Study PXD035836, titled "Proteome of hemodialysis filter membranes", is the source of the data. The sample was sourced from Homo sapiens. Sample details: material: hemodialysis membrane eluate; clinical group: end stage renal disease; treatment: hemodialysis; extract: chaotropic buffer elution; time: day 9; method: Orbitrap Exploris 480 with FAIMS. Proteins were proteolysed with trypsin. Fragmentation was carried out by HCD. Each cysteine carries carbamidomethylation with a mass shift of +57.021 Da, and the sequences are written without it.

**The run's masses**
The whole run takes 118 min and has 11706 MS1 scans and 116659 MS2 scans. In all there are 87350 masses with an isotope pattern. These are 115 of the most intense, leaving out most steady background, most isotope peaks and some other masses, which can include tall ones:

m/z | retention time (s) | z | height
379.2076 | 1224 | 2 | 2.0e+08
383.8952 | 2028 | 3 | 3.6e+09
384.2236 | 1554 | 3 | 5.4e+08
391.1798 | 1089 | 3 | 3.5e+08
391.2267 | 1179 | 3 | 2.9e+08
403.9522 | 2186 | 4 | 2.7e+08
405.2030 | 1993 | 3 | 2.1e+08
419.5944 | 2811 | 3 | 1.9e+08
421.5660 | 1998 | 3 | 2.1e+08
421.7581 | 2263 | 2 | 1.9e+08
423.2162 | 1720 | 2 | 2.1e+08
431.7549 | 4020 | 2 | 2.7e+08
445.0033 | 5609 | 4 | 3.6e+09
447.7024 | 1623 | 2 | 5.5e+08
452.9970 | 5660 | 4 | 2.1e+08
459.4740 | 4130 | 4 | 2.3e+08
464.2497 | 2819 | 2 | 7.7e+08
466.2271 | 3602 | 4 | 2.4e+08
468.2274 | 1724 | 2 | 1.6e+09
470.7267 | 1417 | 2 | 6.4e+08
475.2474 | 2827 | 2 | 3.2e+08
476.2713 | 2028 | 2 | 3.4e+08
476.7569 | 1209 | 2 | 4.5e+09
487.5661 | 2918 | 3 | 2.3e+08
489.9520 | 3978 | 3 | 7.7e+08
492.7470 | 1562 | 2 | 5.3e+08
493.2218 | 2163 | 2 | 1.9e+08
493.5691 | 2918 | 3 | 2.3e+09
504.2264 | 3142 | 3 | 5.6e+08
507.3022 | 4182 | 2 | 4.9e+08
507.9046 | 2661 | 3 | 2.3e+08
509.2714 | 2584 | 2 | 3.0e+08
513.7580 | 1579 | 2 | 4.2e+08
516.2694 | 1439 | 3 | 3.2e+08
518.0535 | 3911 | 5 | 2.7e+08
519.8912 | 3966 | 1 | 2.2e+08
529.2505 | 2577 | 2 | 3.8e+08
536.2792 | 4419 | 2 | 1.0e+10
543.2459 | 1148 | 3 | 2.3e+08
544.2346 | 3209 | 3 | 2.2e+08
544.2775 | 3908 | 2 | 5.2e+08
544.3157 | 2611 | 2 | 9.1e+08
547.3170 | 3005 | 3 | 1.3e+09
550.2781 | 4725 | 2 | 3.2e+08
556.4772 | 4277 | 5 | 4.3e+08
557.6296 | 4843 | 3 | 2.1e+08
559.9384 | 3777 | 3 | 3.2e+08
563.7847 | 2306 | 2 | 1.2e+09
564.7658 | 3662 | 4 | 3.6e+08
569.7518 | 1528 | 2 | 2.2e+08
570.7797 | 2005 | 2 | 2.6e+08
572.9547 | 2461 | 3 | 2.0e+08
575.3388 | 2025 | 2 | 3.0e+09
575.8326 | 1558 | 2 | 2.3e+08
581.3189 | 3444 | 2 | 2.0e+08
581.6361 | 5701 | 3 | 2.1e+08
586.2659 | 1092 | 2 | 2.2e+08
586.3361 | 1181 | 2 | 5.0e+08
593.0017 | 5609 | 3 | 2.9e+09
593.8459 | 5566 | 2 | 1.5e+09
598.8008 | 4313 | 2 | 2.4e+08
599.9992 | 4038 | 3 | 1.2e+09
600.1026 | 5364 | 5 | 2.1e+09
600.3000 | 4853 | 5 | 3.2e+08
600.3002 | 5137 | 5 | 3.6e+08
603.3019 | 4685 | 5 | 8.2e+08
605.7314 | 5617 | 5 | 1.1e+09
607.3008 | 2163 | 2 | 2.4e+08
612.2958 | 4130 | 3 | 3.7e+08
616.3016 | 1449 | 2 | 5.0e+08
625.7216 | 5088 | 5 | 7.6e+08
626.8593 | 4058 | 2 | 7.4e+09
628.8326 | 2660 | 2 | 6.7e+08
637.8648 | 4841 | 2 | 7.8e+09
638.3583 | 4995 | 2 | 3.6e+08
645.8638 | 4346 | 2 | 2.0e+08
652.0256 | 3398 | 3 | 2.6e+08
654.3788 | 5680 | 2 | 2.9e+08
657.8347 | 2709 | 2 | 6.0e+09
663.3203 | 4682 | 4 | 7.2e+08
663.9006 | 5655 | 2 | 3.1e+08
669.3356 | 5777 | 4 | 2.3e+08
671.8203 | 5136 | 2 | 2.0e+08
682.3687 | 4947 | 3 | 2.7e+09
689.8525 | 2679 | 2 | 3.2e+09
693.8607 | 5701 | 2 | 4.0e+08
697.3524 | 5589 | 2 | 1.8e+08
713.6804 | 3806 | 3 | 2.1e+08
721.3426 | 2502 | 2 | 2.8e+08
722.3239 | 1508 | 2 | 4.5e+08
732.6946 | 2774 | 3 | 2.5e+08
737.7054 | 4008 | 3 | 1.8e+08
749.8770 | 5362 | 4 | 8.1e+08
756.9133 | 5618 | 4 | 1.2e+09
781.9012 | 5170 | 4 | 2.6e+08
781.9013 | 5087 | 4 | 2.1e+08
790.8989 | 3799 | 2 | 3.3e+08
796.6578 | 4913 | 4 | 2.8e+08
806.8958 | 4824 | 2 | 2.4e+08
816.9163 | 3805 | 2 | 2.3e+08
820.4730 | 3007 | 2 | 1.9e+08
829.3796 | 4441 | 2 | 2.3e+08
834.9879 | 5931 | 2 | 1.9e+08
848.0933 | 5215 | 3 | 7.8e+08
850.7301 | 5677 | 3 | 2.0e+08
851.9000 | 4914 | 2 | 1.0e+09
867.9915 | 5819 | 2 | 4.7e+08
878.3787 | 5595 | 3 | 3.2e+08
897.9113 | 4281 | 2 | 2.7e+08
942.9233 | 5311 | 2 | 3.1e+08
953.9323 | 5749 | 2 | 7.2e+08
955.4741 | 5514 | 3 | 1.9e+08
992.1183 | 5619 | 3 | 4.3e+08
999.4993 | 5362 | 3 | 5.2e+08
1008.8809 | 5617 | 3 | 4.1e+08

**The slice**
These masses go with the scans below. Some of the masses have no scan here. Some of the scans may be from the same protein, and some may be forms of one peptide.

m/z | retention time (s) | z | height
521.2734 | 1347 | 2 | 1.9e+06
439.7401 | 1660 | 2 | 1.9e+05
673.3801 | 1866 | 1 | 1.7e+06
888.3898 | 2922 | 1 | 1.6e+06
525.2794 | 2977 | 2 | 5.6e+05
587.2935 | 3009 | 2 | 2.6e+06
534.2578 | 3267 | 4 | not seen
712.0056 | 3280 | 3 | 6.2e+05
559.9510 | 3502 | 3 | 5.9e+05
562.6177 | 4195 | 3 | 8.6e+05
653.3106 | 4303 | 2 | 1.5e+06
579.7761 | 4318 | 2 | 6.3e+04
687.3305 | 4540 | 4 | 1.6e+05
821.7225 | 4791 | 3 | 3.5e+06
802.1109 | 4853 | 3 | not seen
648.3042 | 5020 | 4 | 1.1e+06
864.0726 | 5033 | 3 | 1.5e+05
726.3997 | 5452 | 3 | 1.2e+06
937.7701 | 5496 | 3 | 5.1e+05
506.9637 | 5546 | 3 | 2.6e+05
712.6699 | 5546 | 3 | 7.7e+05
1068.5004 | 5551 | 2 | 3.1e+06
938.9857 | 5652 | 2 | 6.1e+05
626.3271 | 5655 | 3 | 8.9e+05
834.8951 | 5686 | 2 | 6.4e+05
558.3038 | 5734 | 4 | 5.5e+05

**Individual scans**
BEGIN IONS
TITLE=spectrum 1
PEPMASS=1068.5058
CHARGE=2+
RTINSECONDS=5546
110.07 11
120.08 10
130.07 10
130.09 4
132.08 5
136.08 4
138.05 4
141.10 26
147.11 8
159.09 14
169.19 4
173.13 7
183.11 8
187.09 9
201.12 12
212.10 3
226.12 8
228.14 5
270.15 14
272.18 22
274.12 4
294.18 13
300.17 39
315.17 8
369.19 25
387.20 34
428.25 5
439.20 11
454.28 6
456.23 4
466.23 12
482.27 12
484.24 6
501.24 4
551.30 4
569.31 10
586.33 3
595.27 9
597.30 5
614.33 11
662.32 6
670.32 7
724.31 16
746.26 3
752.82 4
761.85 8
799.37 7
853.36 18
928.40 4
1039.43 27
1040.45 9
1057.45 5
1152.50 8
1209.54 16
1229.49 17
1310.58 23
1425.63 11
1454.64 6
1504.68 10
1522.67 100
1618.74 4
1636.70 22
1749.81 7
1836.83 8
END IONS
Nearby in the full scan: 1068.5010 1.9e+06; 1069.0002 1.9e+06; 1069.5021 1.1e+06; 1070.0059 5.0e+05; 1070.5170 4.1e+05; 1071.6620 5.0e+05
Matched peaks: y1 at 147.11, y2 at 294.18, y4 at 466.23, y5 at 595.27, y6 at 724.31, y7 at 853.36, y8 at 1039.43, y9 at 1152.50, y10 at 1209.54, y11 at 1310.58, y12 at 1425.63, y13 at 1522.67, y13²⁺ at 761.85, y14 at 1636.70, y15 at 1749.81, y16 at 1836.83, b2 at 300.17, b3 at 387.20, b5 at 614.33, y1-NH3 at 130.09, y13-H2O at 1504.68, y13-H2O²⁺ at 752.82, b3-H2O at 369.19, b4-H2O at 482.27, b5-NH3 at 597.30, a2 at 272.18, int SL-CO at 173.13, int SL-H2O at 183.11, int SL at 201.12, int NP at 212.10, int LN at 228.14, int WS at 274.12, int SLN at 315.17, int PDTGL at 484.24, int WSLN at 501.24, int PDTGLW at 670.32, immonium F at 120.08, immonium W at 159.09
Peptide: LWSLNPDTGLWEEEGDFK (99%)

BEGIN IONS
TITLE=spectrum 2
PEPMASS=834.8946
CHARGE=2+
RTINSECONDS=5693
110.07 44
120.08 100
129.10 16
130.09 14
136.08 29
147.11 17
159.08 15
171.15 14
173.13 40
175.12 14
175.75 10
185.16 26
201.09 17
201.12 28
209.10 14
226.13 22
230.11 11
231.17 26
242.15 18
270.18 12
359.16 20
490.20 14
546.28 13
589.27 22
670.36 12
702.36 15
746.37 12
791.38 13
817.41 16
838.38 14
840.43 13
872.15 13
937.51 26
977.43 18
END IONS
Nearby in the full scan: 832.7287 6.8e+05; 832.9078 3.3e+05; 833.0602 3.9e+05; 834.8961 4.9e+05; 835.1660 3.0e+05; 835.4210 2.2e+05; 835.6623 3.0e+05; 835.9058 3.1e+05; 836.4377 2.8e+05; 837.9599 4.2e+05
Matched peaks: y2 at 231.17, b2 at 159.08, b3 at 230.11, b4 at 359.16, b5 at 490.20, b6 at 589.27, b7 at 702.36, immonium F at 120.08
Peptide: SAAEMVLSDDNFASIV (90%)

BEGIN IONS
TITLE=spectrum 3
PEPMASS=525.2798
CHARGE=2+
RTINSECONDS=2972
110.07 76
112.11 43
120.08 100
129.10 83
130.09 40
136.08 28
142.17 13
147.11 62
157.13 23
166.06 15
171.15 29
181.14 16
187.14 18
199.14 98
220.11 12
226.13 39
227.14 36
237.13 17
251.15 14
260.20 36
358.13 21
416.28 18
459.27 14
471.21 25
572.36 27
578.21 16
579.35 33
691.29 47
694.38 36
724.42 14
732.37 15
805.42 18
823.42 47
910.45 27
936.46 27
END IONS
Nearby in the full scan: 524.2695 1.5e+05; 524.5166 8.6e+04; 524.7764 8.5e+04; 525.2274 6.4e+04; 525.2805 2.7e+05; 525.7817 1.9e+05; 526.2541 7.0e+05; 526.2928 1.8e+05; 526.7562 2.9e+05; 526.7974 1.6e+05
Matched peaks: y1 at 147.11, y2 at 260.20, y4 at 416.28, y5 at 579.35, y6 at 694.38, y7 at 823.42, y8 at 910.45, b2 at 227.14, b4 at 471.21, b6 at 691.29, y1-H2O at 129.10, y1-NH3 at 130.09, y7-H2O at 805.42, a1 at 112.11, a2 at 199.14, immonium Y at 136.08
Peptide: [Delta:H(2)C(2)]-LSEDYGVLK (80%) or anything else (20%)

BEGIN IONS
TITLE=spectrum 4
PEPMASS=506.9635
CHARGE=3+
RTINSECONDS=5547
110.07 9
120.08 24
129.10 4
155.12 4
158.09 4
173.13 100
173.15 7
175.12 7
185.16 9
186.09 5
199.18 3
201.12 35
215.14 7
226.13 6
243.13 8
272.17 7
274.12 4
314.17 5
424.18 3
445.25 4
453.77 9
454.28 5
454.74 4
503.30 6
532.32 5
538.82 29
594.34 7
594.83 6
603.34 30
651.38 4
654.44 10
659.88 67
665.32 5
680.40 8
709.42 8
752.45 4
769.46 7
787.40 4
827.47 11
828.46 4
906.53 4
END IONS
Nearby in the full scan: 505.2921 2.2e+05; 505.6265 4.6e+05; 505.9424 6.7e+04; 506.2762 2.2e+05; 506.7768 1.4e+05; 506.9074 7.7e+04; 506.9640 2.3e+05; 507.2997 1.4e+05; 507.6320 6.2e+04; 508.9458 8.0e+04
Matched peaks: y1 at 175.12, y2 at 272.17, y5 at 654.44, y6 at 769.46, y7 at 906.53, y7²⁺ at 453.77, y8²⁺ at 503.30, y9²⁺ at 538.82, y10²⁺ at 603.34, y11²⁺ at 659.88, y12²⁺ at 709.42, b2 at 201.12, y1-NH3 at 158.09, y6-NH3 at 752.45, y7-NH3²⁺ at 445.25, y10-H2O²⁺ at 594.34, y10-NH3²⁺ at 594.83, y11-NH3²⁺ at 651.38, a2 at 173.13, int LE-CO at 215.14, int LE at 243.13, int LEA at 314.17, immonium H at 110.07
Peptide: TVLEAVHDLLRPR (99%)

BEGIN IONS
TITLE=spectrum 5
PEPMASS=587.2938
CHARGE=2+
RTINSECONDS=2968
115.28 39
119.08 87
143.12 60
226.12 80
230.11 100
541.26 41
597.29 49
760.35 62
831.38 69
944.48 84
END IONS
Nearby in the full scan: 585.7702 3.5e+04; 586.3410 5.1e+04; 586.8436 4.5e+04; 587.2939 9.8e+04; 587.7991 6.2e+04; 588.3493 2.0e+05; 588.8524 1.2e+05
Matched peaks: y5 at 597.29, y6 at 760.35, y7 at 831.38, y8 at 944.48, b2 at 230.11
Peptide: TQLAYFTDSK (90%)

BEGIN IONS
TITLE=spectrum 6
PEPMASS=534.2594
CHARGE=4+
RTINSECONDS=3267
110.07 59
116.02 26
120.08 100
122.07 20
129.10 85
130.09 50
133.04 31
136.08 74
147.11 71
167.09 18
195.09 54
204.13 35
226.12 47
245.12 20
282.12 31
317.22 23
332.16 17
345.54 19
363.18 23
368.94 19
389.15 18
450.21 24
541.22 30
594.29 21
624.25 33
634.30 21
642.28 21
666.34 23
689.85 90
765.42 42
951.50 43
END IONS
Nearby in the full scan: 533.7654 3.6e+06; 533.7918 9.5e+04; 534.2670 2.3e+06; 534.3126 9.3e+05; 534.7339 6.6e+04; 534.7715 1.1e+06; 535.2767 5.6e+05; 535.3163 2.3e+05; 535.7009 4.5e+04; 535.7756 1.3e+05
Matched peaks: y1 at 147.11, y5 at 666.34, y6 at 765.42, y7 at 951.50, y11²⁺ at 689.85, b2 at 195.09, b3 at 282.12, b5 at 541.22, y1-H2O at 129.10, y1-NH3 at 130.09, b4-H2O at 363.18, b6-H2O at 624.25, a2 at 167.09, immonium H at 110.07, immonium C(cam) at 133.04, immonium Y at 136.08
Peptide: GHSVCTNPSDKWVQDYIK (90%)

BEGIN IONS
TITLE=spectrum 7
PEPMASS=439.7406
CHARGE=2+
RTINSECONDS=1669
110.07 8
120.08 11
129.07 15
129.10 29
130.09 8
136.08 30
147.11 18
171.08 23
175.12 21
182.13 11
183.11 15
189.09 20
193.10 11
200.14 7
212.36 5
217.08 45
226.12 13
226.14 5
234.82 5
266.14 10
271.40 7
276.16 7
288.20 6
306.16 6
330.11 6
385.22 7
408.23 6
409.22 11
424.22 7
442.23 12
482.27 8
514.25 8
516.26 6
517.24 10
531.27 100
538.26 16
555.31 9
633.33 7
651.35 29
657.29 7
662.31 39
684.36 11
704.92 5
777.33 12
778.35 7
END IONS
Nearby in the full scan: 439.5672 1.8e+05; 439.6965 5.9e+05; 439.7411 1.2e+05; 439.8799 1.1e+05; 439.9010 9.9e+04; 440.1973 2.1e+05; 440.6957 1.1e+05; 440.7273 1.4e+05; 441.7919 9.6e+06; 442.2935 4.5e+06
Matched peaks: y1 at 175.12, y3 at 409.22, y4 at 538.26, y5 at 651.35, b5 at 633.33, a2 at 200.14, immonium Y at 136.08
Peptide: QVIEYAR (80%) or anything else (20%)

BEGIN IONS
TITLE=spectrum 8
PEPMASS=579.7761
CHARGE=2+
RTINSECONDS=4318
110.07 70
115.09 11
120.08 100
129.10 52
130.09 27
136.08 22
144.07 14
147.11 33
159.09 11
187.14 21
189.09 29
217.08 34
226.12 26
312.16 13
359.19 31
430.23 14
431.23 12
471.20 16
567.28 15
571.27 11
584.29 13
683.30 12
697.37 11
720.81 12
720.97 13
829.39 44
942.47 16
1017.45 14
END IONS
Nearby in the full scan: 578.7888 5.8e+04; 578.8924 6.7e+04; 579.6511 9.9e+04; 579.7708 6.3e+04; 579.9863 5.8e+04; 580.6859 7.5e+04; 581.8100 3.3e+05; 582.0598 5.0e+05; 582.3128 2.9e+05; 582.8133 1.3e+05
Matched peaks: y1 at 147.11, y3 at 359.19, y4 at 430.23, y5 at 567.28, y7 at 829.39, y8 at 942.47, b2 at 217.08, y1-H2O at 129.10, y1-NH3 at 130.09, b3-H2O at 312.16, a2 at 189.09, prec-NH3²⁺ at 571.27, int FDHA at 471.20, immonium H at 110.07, immonium F at 120.08
Peptide: DTLFDHAPDK (99%)

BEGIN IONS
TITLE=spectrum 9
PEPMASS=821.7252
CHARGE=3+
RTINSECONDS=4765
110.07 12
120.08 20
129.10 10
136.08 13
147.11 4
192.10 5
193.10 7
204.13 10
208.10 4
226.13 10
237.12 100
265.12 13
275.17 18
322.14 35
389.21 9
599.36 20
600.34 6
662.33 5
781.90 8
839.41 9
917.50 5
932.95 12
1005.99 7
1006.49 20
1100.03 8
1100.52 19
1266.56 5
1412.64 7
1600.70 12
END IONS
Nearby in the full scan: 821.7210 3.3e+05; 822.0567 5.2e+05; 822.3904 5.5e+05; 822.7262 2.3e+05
Matched peaks: y1 at 147.11, y2 at 204.13, y3 at 275.17, y4 at 389.21, y6 at 599.36, y14²⁺ at 781.90, y15²⁺ at 839.41, y18²⁺ at 1005.99, y20²⁺ at 1100.03, b2 at 265.12, b3 at 322.14, y1-H2O at 129.10, a2 at 237.12, immonium F at 120.08, immonium Y at 136.08, y20²⁺ isotope at 1100.52
Peptide: TYGMFSVDFRDEVTSEPLNAGK (90%)

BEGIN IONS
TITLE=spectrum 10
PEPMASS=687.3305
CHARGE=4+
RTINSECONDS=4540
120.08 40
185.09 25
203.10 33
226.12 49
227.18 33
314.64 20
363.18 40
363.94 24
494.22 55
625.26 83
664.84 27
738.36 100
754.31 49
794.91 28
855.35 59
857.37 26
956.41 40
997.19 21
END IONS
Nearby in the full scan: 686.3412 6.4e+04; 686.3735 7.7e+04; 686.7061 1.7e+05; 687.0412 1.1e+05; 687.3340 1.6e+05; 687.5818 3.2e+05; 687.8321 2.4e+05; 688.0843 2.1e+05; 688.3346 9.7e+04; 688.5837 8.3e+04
Matched peaks: y3 at 363.18, y4 at 494.22, y5 at 625.26, y6 at 754.31, y7 at 855.35, y8 at 956.41, b13²⁺ at 738.36, b14²⁺ at 794.91, b12-H2O²⁺ at 664.84, int TT-H2O at 185.09, int TT at 203.10, int LL at 227.18
Peptide: REGLLHSSHISEELTTTTEMMMGR (90%)

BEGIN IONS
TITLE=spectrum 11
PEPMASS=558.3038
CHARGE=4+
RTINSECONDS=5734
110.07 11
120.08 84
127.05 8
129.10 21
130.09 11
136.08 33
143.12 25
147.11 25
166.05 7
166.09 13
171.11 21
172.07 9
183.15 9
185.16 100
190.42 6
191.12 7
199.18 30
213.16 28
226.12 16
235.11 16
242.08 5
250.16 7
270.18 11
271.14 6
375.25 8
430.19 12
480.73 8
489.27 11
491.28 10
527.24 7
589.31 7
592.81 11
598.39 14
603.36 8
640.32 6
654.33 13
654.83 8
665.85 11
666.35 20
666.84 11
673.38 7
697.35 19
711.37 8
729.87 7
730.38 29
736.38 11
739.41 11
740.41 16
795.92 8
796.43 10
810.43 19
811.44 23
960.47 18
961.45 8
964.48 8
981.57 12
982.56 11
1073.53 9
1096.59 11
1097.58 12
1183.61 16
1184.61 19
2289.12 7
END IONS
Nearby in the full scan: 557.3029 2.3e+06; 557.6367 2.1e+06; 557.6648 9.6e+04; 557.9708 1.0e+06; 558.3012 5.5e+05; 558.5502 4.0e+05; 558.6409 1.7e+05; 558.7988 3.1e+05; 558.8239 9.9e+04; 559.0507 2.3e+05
Matched peaks: y1 at 147.11, y5 at 589.31, y6 at 736.38, y8 at 960.47, y8²⁺ at 480.73, y11²⁺ at 654.33, y14²⁺ at 795.92, b2 at 171.11, b5 at 430.19, b6 at 527.24, b7 at 640.32, b8 at 697.35, b9 at 810.43, y1-H2O at 129.10, y1-NH3 at 130.09, a2 at 143.12, immonium H at 110.07, immonium F at 120.08, immonium Y at 136.08, y14²⁺ isotope at 796.43
Peptide: VAGSDPLGLIAYLSHFHSAFK (90%)

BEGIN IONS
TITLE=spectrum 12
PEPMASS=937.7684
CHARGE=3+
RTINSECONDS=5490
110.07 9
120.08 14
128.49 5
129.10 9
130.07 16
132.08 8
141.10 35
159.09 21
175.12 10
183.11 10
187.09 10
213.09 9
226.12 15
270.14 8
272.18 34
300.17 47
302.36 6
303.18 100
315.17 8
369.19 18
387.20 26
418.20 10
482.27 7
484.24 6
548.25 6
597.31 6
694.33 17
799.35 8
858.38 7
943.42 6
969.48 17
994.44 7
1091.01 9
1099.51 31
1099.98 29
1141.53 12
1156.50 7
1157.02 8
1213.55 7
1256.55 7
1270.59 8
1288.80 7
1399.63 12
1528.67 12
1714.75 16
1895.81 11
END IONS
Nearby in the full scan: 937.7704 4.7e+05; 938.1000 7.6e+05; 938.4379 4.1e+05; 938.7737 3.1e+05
Against scan 1, the neutral mass is about 675.29 Da heavier. Recurring here: scan 1's b2 and b3. Shifted by that mass: scan 1's y2 to 969.48 (y7 here), y4 to 1141.53 (y9 here), y6 to 1399.63 (y11 here), y7 to 1528.67 (y12 here), y8 to 1714.75 (y13 here).
Matched peaks: y1 at 175.12, y2 at 303.18, y3 at 418.20, y5 at 694.33, y7 at 969.48, y9 at 1141.53, y10 at 1270.59, y11 at 1399.63, y12 at 1528.67, y13 at 1714.75, y18²⁺ at 1099.51, y19²⁺ at 1156.50, y21²⁺ at 1256.55, b2 at 300.17, b3 at 387.20, b3-H2O at 369.19, b4-H2O at 482.27, b5-NH3 at 597.31, a2 at 272.18, int PD at 213.09, int SLN at 315.17, int PDTGL at 484.24, immonium F at 120.08, immonium W at 159.09
Peptide: LWSLNPDTGLWEEEGDFKFEN[Deamidated]QR (98%)

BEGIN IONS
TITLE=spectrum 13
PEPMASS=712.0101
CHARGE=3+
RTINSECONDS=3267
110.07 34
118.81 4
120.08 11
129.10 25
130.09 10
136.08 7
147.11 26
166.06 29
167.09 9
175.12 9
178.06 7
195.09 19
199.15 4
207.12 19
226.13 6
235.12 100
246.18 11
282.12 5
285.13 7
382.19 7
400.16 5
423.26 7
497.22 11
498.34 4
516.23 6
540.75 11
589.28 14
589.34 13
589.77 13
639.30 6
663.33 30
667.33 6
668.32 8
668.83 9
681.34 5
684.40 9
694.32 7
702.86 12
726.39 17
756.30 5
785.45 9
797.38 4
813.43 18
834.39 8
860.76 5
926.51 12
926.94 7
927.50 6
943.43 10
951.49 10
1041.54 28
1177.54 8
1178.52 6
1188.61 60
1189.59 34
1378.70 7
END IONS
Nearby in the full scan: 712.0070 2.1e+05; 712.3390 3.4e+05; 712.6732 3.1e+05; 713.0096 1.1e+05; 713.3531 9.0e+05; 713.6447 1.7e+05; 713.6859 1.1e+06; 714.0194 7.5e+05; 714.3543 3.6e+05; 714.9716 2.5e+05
Same neutral mass as scan 6, at another charge and at about the same time. Recurring here: scan 6's b2, b3, y1 and y7.
Matched peaks: y1 at 147.11, y3 at 423.26, y7 at 951.49, y11 at 1378.70, y13²⁺ at 797.38, y15²⁺ at 926.94, b2 at 195.09, b3 at 282.12, b7 at 756.30, y1-H2O at 129.10, y1-NH3 at 130.09, y11-NH3²⁺ at 681.34, a2 at 167.09, immonium H at 110.07, immonium Y at 136.08
Peptide: GHSVCTNPSDKWVQDYIK (90%)

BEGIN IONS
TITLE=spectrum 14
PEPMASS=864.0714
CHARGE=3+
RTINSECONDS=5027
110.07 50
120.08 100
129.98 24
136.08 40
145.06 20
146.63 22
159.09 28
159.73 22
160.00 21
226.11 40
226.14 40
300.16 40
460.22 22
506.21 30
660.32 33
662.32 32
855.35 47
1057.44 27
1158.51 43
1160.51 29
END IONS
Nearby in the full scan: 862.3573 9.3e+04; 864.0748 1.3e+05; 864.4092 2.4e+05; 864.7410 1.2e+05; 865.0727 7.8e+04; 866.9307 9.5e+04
Matched peaks: y7 at 855.35, y9 at 1057.44, y10 at 1158.51, b3 at 300.16, b12²⁺ at 660.32, immonium H at 110.07
Peptide: EGLLHSSHISEELTTTTEMMMGR (60%) or anything else (40%)

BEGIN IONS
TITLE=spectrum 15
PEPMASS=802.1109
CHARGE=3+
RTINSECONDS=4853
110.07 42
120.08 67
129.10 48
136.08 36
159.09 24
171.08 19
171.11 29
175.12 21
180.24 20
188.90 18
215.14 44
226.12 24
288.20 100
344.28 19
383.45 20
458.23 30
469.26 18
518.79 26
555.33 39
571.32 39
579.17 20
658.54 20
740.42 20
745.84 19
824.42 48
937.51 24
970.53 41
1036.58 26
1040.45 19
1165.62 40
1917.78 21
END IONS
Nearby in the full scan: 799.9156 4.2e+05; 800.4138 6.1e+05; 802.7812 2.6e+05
Matched peaks: y1 at 175.12, y2 at 288.20, y5 at 571.32, y9 at 970.53, b5 at 555.33, b8 at 824.42, b9 at 937.51, b9²⁺ at 469.26, b10 at 1036.58, b10²⁺ at 518.79, b11 at 1165.62, int VA at 171.11
Peptide: ARDIVPGDIVEVAVGDKVPADIR (45%) or ARDIVPGDIVEVAVGDKVPADLR (45%)

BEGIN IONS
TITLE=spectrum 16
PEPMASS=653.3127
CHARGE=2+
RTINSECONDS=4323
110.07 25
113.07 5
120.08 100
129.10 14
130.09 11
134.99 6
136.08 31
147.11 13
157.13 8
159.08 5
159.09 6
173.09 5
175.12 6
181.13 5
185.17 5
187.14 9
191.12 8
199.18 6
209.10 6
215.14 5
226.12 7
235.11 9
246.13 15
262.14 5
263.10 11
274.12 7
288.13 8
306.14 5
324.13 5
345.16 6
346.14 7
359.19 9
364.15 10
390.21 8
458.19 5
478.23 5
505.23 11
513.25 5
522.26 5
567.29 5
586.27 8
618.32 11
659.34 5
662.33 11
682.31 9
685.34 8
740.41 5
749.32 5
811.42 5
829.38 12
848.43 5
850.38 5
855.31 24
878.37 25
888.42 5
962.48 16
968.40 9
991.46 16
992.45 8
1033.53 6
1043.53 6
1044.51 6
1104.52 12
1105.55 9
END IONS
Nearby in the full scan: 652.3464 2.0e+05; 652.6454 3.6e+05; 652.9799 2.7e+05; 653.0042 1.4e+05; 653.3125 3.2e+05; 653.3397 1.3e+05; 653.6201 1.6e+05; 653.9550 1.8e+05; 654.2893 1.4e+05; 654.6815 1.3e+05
Relative to scan 8, the neutral mass is about 147.07 Da heavier. Recurring here: that scan's y1, y3, y5 and y7. Shifted by that mass: scan 8's b2 to 364.15 (b3 here).
Matched peaks: y1 at 147.11, y2 at 262.14, y3 at 359.19, y5 at 567.29, y6 at 682.31, y7 at 829.38, y9 at 1043.53, y9²⁺ at 522.26, b2 at 263.10, b3 at 364.15, y1-H2O at 129.10, y1-NH3 at 130.09, y9-H2O²⁺ at 513.25, b3-H2O at 346.14, a2 at 235.11, int DHA at 324.13, immonium H at 110.07, immonium F at 120.08
Peptide: FDTLFDHAPDK (99%)

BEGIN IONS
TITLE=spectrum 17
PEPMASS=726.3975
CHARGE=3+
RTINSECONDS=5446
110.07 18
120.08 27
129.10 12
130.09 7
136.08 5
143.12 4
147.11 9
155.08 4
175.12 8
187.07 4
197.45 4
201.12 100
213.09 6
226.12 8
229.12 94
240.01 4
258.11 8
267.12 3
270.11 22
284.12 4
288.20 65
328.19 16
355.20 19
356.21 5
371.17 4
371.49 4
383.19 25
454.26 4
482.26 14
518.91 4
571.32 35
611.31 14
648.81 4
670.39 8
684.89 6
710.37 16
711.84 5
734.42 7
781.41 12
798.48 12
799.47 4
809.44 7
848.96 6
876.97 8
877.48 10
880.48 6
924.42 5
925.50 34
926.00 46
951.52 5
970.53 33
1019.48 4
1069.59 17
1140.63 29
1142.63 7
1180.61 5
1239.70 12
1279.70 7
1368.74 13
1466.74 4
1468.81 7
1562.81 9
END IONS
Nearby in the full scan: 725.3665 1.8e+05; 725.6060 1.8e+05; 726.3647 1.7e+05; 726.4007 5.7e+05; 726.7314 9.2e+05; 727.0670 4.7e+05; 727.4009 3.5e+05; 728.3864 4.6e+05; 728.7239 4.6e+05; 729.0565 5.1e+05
Matched peaks: y1 at 175.12, y2 at 288.20, y5 at 571.32, y6 at 670.39, y7 at 798.48, y9 at 970.53, y10 at 1069.59, y11 at 1140.63, y12 at 1239.70, y13 at 1368.74, y14²⁺ at 734.42, y17²⁺ at 876.97, y18²⁺ at 925.50, b2 at 229.12, b3 at 328.19, b5 at 482.26, b7 at 710.37, b8 at 809.44, a2 at 201.12, a5 at 454.26, int PG at 155.08, int AD at 187.07, int PGD at 270.11, int PGDI at 383.19, y18²⁺ isotope at 926.00
Peptide: DIVPGDIVEVAVGDKVPADIR (50%) or DIVPGDIVEVAVGDKVPADLR (50%)

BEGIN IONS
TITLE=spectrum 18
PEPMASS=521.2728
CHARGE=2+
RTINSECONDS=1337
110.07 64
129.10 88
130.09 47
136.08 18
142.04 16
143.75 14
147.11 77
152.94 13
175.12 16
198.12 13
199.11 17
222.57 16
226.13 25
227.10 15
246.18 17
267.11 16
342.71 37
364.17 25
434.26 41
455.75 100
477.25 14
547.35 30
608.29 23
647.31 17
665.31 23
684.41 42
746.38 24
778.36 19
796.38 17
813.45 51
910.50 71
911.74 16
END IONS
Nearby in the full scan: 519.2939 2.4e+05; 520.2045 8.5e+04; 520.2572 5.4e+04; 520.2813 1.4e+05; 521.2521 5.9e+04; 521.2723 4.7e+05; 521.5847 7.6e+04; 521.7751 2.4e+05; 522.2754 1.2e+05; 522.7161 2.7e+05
Matched peaks: y1 at 147.11, y2 at 246.18, y4 at 434.26, y5 at 547.35, y6 at 684.41, y6²⁺ at 342.71, y7 at 813.45, y8 at 910.50, y8²⁺ at 455.75, b5 at 608.29, b7 at 796.38, y1-H2O at 129.10, y1-NH3 at 130.09, b7-H2O at 778.36, int PE-CO at 199.11, int PE at 227.10, int EH at 267.11, immonium H at 110.07
Peptide: MPEHISTVK (99%)

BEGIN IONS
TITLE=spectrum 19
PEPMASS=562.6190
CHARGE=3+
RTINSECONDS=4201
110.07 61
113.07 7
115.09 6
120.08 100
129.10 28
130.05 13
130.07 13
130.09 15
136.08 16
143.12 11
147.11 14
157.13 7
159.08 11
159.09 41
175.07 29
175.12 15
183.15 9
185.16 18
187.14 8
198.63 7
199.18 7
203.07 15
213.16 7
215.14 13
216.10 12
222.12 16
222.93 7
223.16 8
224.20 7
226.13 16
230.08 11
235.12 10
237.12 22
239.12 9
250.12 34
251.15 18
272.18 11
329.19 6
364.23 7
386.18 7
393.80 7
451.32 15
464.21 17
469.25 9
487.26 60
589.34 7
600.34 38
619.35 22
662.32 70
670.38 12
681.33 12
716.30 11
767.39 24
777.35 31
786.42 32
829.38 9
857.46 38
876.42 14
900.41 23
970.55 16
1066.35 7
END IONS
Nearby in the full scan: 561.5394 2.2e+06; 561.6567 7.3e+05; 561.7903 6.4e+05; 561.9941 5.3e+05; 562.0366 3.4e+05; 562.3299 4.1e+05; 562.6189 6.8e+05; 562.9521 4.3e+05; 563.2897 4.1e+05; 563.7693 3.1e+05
Matched peaks: y1 at 175.12, y2 at 272.18, y4 at 487.26, y5 at 600.34, y6 at 786.42, y7 at 857.46, y8 at 970.55, b2 at 203.07, b6 at 716.30, b7 at 829.38, b8 at 900.41, y4-H2O at 469.25, a2 at 175.07, int SQ at 216.10, int HL-CO at 223.16, int HL at 251.15, int FTH at 386.18, int SQFT at 464.21, immonium H at 110.07, immonium F at 120.08, immonium W at 159.09
Peptide: DSQFTHLAWINTPR (99%)

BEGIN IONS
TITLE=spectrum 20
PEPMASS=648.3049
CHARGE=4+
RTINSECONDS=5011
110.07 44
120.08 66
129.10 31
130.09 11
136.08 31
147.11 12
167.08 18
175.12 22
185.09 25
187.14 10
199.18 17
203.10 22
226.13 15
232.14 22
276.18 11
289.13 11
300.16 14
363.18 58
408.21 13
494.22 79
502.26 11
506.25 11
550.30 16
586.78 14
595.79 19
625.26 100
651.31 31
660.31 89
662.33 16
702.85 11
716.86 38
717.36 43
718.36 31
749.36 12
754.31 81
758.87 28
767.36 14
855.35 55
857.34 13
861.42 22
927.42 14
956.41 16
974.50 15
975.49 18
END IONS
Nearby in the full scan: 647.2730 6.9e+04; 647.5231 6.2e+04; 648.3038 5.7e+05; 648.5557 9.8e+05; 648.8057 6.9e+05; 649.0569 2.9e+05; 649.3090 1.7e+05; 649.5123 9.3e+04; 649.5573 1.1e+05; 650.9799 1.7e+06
Compared with scan 10, this peptide measures about 156.10 Da lighter. Recurring here: scan 10's y3, y4, y5, y6, y7 and y8. Shifted by that mass, divided by the ion's charge: scan 10's b13²⁺ to 660.31 (b12²⁺ here), b14²⁺ to 716.86 (b13²⁺ here).
Matched peaks: y1 at 175.12, y2 at 232.14, y3 at 363.18, y4 at 494.22, y5 at 625.26, y6 at 754.31, y7 at 855.35, y8 at 956.41, b3 at 300.16, b5 at 550.30, b8 at 861.42, b9 at 974.50, b11²⁺ at 595.79, b12²⁺ at 660.31, b13²⁺ at 716.86, b11-H2O²⁺ at 586.78, b12-H2O²⁺ at 651.31, int TT-H2O at 185.09, int TT at 203.10, immonium H at 110.07, b13²⁺ isotope at 717.36
Peptide: EGLLHSSHISEELTTTTEMMMGR (99%)

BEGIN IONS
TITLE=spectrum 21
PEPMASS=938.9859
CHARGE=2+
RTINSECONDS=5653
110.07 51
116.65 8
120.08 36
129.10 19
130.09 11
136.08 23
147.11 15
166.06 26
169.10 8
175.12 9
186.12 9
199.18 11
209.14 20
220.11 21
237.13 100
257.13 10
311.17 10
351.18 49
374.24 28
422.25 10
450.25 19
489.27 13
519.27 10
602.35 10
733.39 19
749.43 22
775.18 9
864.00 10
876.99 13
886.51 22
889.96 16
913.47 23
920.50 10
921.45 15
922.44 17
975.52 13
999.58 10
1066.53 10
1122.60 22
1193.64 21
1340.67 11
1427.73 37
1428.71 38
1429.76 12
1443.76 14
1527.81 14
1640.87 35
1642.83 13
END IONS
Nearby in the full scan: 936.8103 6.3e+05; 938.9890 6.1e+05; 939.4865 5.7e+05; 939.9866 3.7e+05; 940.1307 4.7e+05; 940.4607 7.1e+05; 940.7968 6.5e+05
Matched peaks: y1 at 147.11, y4 at 374.24, y5 at 489.27, y6 at 602.35, y7 at 733.39, y9 at 975.52, y10 at 1122.60, y11 at 1193.64, y12 at 1340.67, y13 at 1427.73, y15 at 1640.87, b2 at 237.13, b3 at 351.18, b4 at 450.25, y1-H2O at 129.10, y1-NH3 at 130.09, b5-H2O at 519.27, a2 at 209.14, a4 at 422.25, immonium H at 110.07, immonium F at 120.08
Peptide: VHNVSFAFELMLDGGLK (99%)

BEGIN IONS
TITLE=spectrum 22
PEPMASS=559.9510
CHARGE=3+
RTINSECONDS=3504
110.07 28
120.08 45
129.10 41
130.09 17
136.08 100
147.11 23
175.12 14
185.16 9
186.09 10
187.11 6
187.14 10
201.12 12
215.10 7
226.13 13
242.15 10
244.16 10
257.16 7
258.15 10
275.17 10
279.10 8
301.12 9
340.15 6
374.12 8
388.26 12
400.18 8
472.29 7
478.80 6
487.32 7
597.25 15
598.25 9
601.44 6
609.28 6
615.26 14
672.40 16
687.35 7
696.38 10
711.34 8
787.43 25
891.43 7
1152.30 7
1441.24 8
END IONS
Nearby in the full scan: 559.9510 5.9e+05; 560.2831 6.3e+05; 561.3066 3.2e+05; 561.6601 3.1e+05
Matched peaks: y1 at 147.11, y2 at 275.17, y3 at 388.26, y4 at 487.32, y4²⁺ at 244.16, y6 at 672.40, y7 at 787.43, b2 at 242.15, b5 at 615.26, y1-H2O at 129.10, y1-NH3 at 130.09, y2-H2O at 257.16, y2-NH3 at 258.15, b5-H2O at 597.25, int GQ at 186.09, int YD at 279.10, int EED at 374.12, int DGQV at 400.18, immonium Y at 136.08
Peptide: QLEEDLYDGQVLQK (99%)

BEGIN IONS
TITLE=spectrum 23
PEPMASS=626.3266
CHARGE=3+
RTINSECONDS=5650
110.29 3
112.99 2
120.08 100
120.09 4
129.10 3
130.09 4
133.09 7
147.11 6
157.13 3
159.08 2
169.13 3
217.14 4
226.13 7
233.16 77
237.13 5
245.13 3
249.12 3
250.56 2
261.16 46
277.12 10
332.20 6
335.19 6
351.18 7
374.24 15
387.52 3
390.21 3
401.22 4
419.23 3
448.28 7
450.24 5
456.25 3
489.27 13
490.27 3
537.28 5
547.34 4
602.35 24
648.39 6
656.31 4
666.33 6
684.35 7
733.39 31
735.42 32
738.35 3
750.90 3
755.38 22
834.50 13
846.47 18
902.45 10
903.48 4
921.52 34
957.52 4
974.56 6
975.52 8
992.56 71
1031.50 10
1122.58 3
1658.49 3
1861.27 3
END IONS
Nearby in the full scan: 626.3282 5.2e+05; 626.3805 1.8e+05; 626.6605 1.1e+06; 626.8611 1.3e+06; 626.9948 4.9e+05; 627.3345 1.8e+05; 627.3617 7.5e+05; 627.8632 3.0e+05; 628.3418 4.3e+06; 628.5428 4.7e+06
The same neutral mass as scan 21, in a different charge state and at about the same time. Recurring here: that scan's b4, y1, y4, y5, y6, y7, y9 and y10.
Matched peaks: y1 at 147.11, y4 at 374.24, y5 at 489.27, y6 at 602.35, y7 at 733.39, y8 at 846.47, y9 at 975.52, y10 at 1122.58, b2 at 237.13, b3 at 351.18, b4 at 450.24, b5 at 537.28, b6 at 684.35, b7 at 755.38, b8 at 902.45, b9 at 1031.50, y1-H2O at 129.10, y1-NH3 at 130.09, y9-H2O at 957.52, b6-H2O at 666.33, b7-NH3 at 738.35, int LM-CO at 217.14, int LM at 245.13, int FE-CO at 249.12, int FE at 277.12, immonium F at 120.08
Peptide: VHNVSFAFELMLDGGLK (99%)
Likely co-fragmented peptide: FLASVSTVLTSK (2+, m/z 626.86): b2 at 261.16, b3 at 332.20, y3 at 335.19, b4 at 419.23, y4 at 448.28, y5 at 547.34, y6 at 648.39, y7 at 735.42, y9 at 921.52, y10 at 992.56

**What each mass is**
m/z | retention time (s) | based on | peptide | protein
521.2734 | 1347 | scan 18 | MPEHISTVK | CILP
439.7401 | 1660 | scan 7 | QVIEYAR (uncertain) | PSMD8, if the peptide is right
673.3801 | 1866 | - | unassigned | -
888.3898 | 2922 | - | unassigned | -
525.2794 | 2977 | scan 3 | [Delta:H(2)C(2)]-LSEDYGVLK (uncertain) | PRDX2, if the peptide is right
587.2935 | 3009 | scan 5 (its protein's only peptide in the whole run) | TQLAYFTDSK | GNPTAB (rests on one peptide)
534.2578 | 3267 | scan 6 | GHSVCTNPSDKWVQDYIK | CCL14
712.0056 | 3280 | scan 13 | GHSVCTNPSDKWVQDYIK | CCL14
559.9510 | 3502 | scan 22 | QLEEDLYDGQVLQK | PARVB
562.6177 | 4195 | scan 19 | DSQFTHLAWINTPR | PRDX2 (or a close relative)
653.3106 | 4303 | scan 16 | FDTLFDHAPDK | PARVB (or a close relative)
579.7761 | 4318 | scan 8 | DTLFDHAPDK | PARVB (or a close relative)
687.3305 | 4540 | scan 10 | REGLLHSSHISEELTTTTEMMMGR | PARVB
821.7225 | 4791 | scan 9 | TYGMFSVDFRDEVTSEPLNAGK | CILP
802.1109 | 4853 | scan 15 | ARDIVPGDIVEVAVGDKVPADIR (I or L uncertain) | ATP2A3 (or a close relative)
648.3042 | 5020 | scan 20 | EGLLHSSHISEELTTTTEMMMGR | PARVB
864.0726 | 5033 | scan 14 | EGLLHSSHISEELTTTTEMMMGR (uncertain) | PARVB, if the peptide is right
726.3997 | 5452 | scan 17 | DIVPGDIVEVAVGDKVPADIR (I or L uncertain) | ATP2A3 (or a close relative)
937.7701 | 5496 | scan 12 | LWSLNPDTGLWEEEGDFKFEN[Deamidated]QR | CILP
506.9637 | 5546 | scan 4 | TVLEAVHDLLRPR | PARVB
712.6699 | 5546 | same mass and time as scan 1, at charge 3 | LWSLNPDTGLWEEEGDFK | CILP
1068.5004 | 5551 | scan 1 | LWSLNPDTGLWEEEGDFK | CILP
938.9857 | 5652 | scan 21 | VHNVSFAFELMLDGGLK | PARVB
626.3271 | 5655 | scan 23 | VHNVSFAFELMLDGGLK | PARVB
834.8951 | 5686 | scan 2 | SAAEMVLSDDNFASIV | ATP2A3
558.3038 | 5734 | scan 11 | VAGSDPLGLIAYLSHFHSAFK | MICAL1

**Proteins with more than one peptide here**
- Scans 1, 9, 12 and 18: 4 peptides of Cartilage intermediate layer protein 1 (CILP, O75339). These scans cover residues 656-677 and 689-720 of its 1184 residues.
- Scans 2, 15 and 17: 3 peptides of Sarcoplasmic/endoplasmic reticulum calcium ATPase 3 (ATP2A3, Q93084). These scans cover residues 142-164 and 729-744 of its 999 residues. 2 of the peptides could also come from a close relative.
- Scans 4, 8, 10, 16, 20, 21, 22 and 23: 7 peptides of Beta-parvin (PARVB, Q9HBI1). These scans cover residues 110-123, 151-163, 213-236, 242-252 and 316-332 of its 364 residues. 2 of the peptides could also come from a close relative. Scan 14 may belong here too.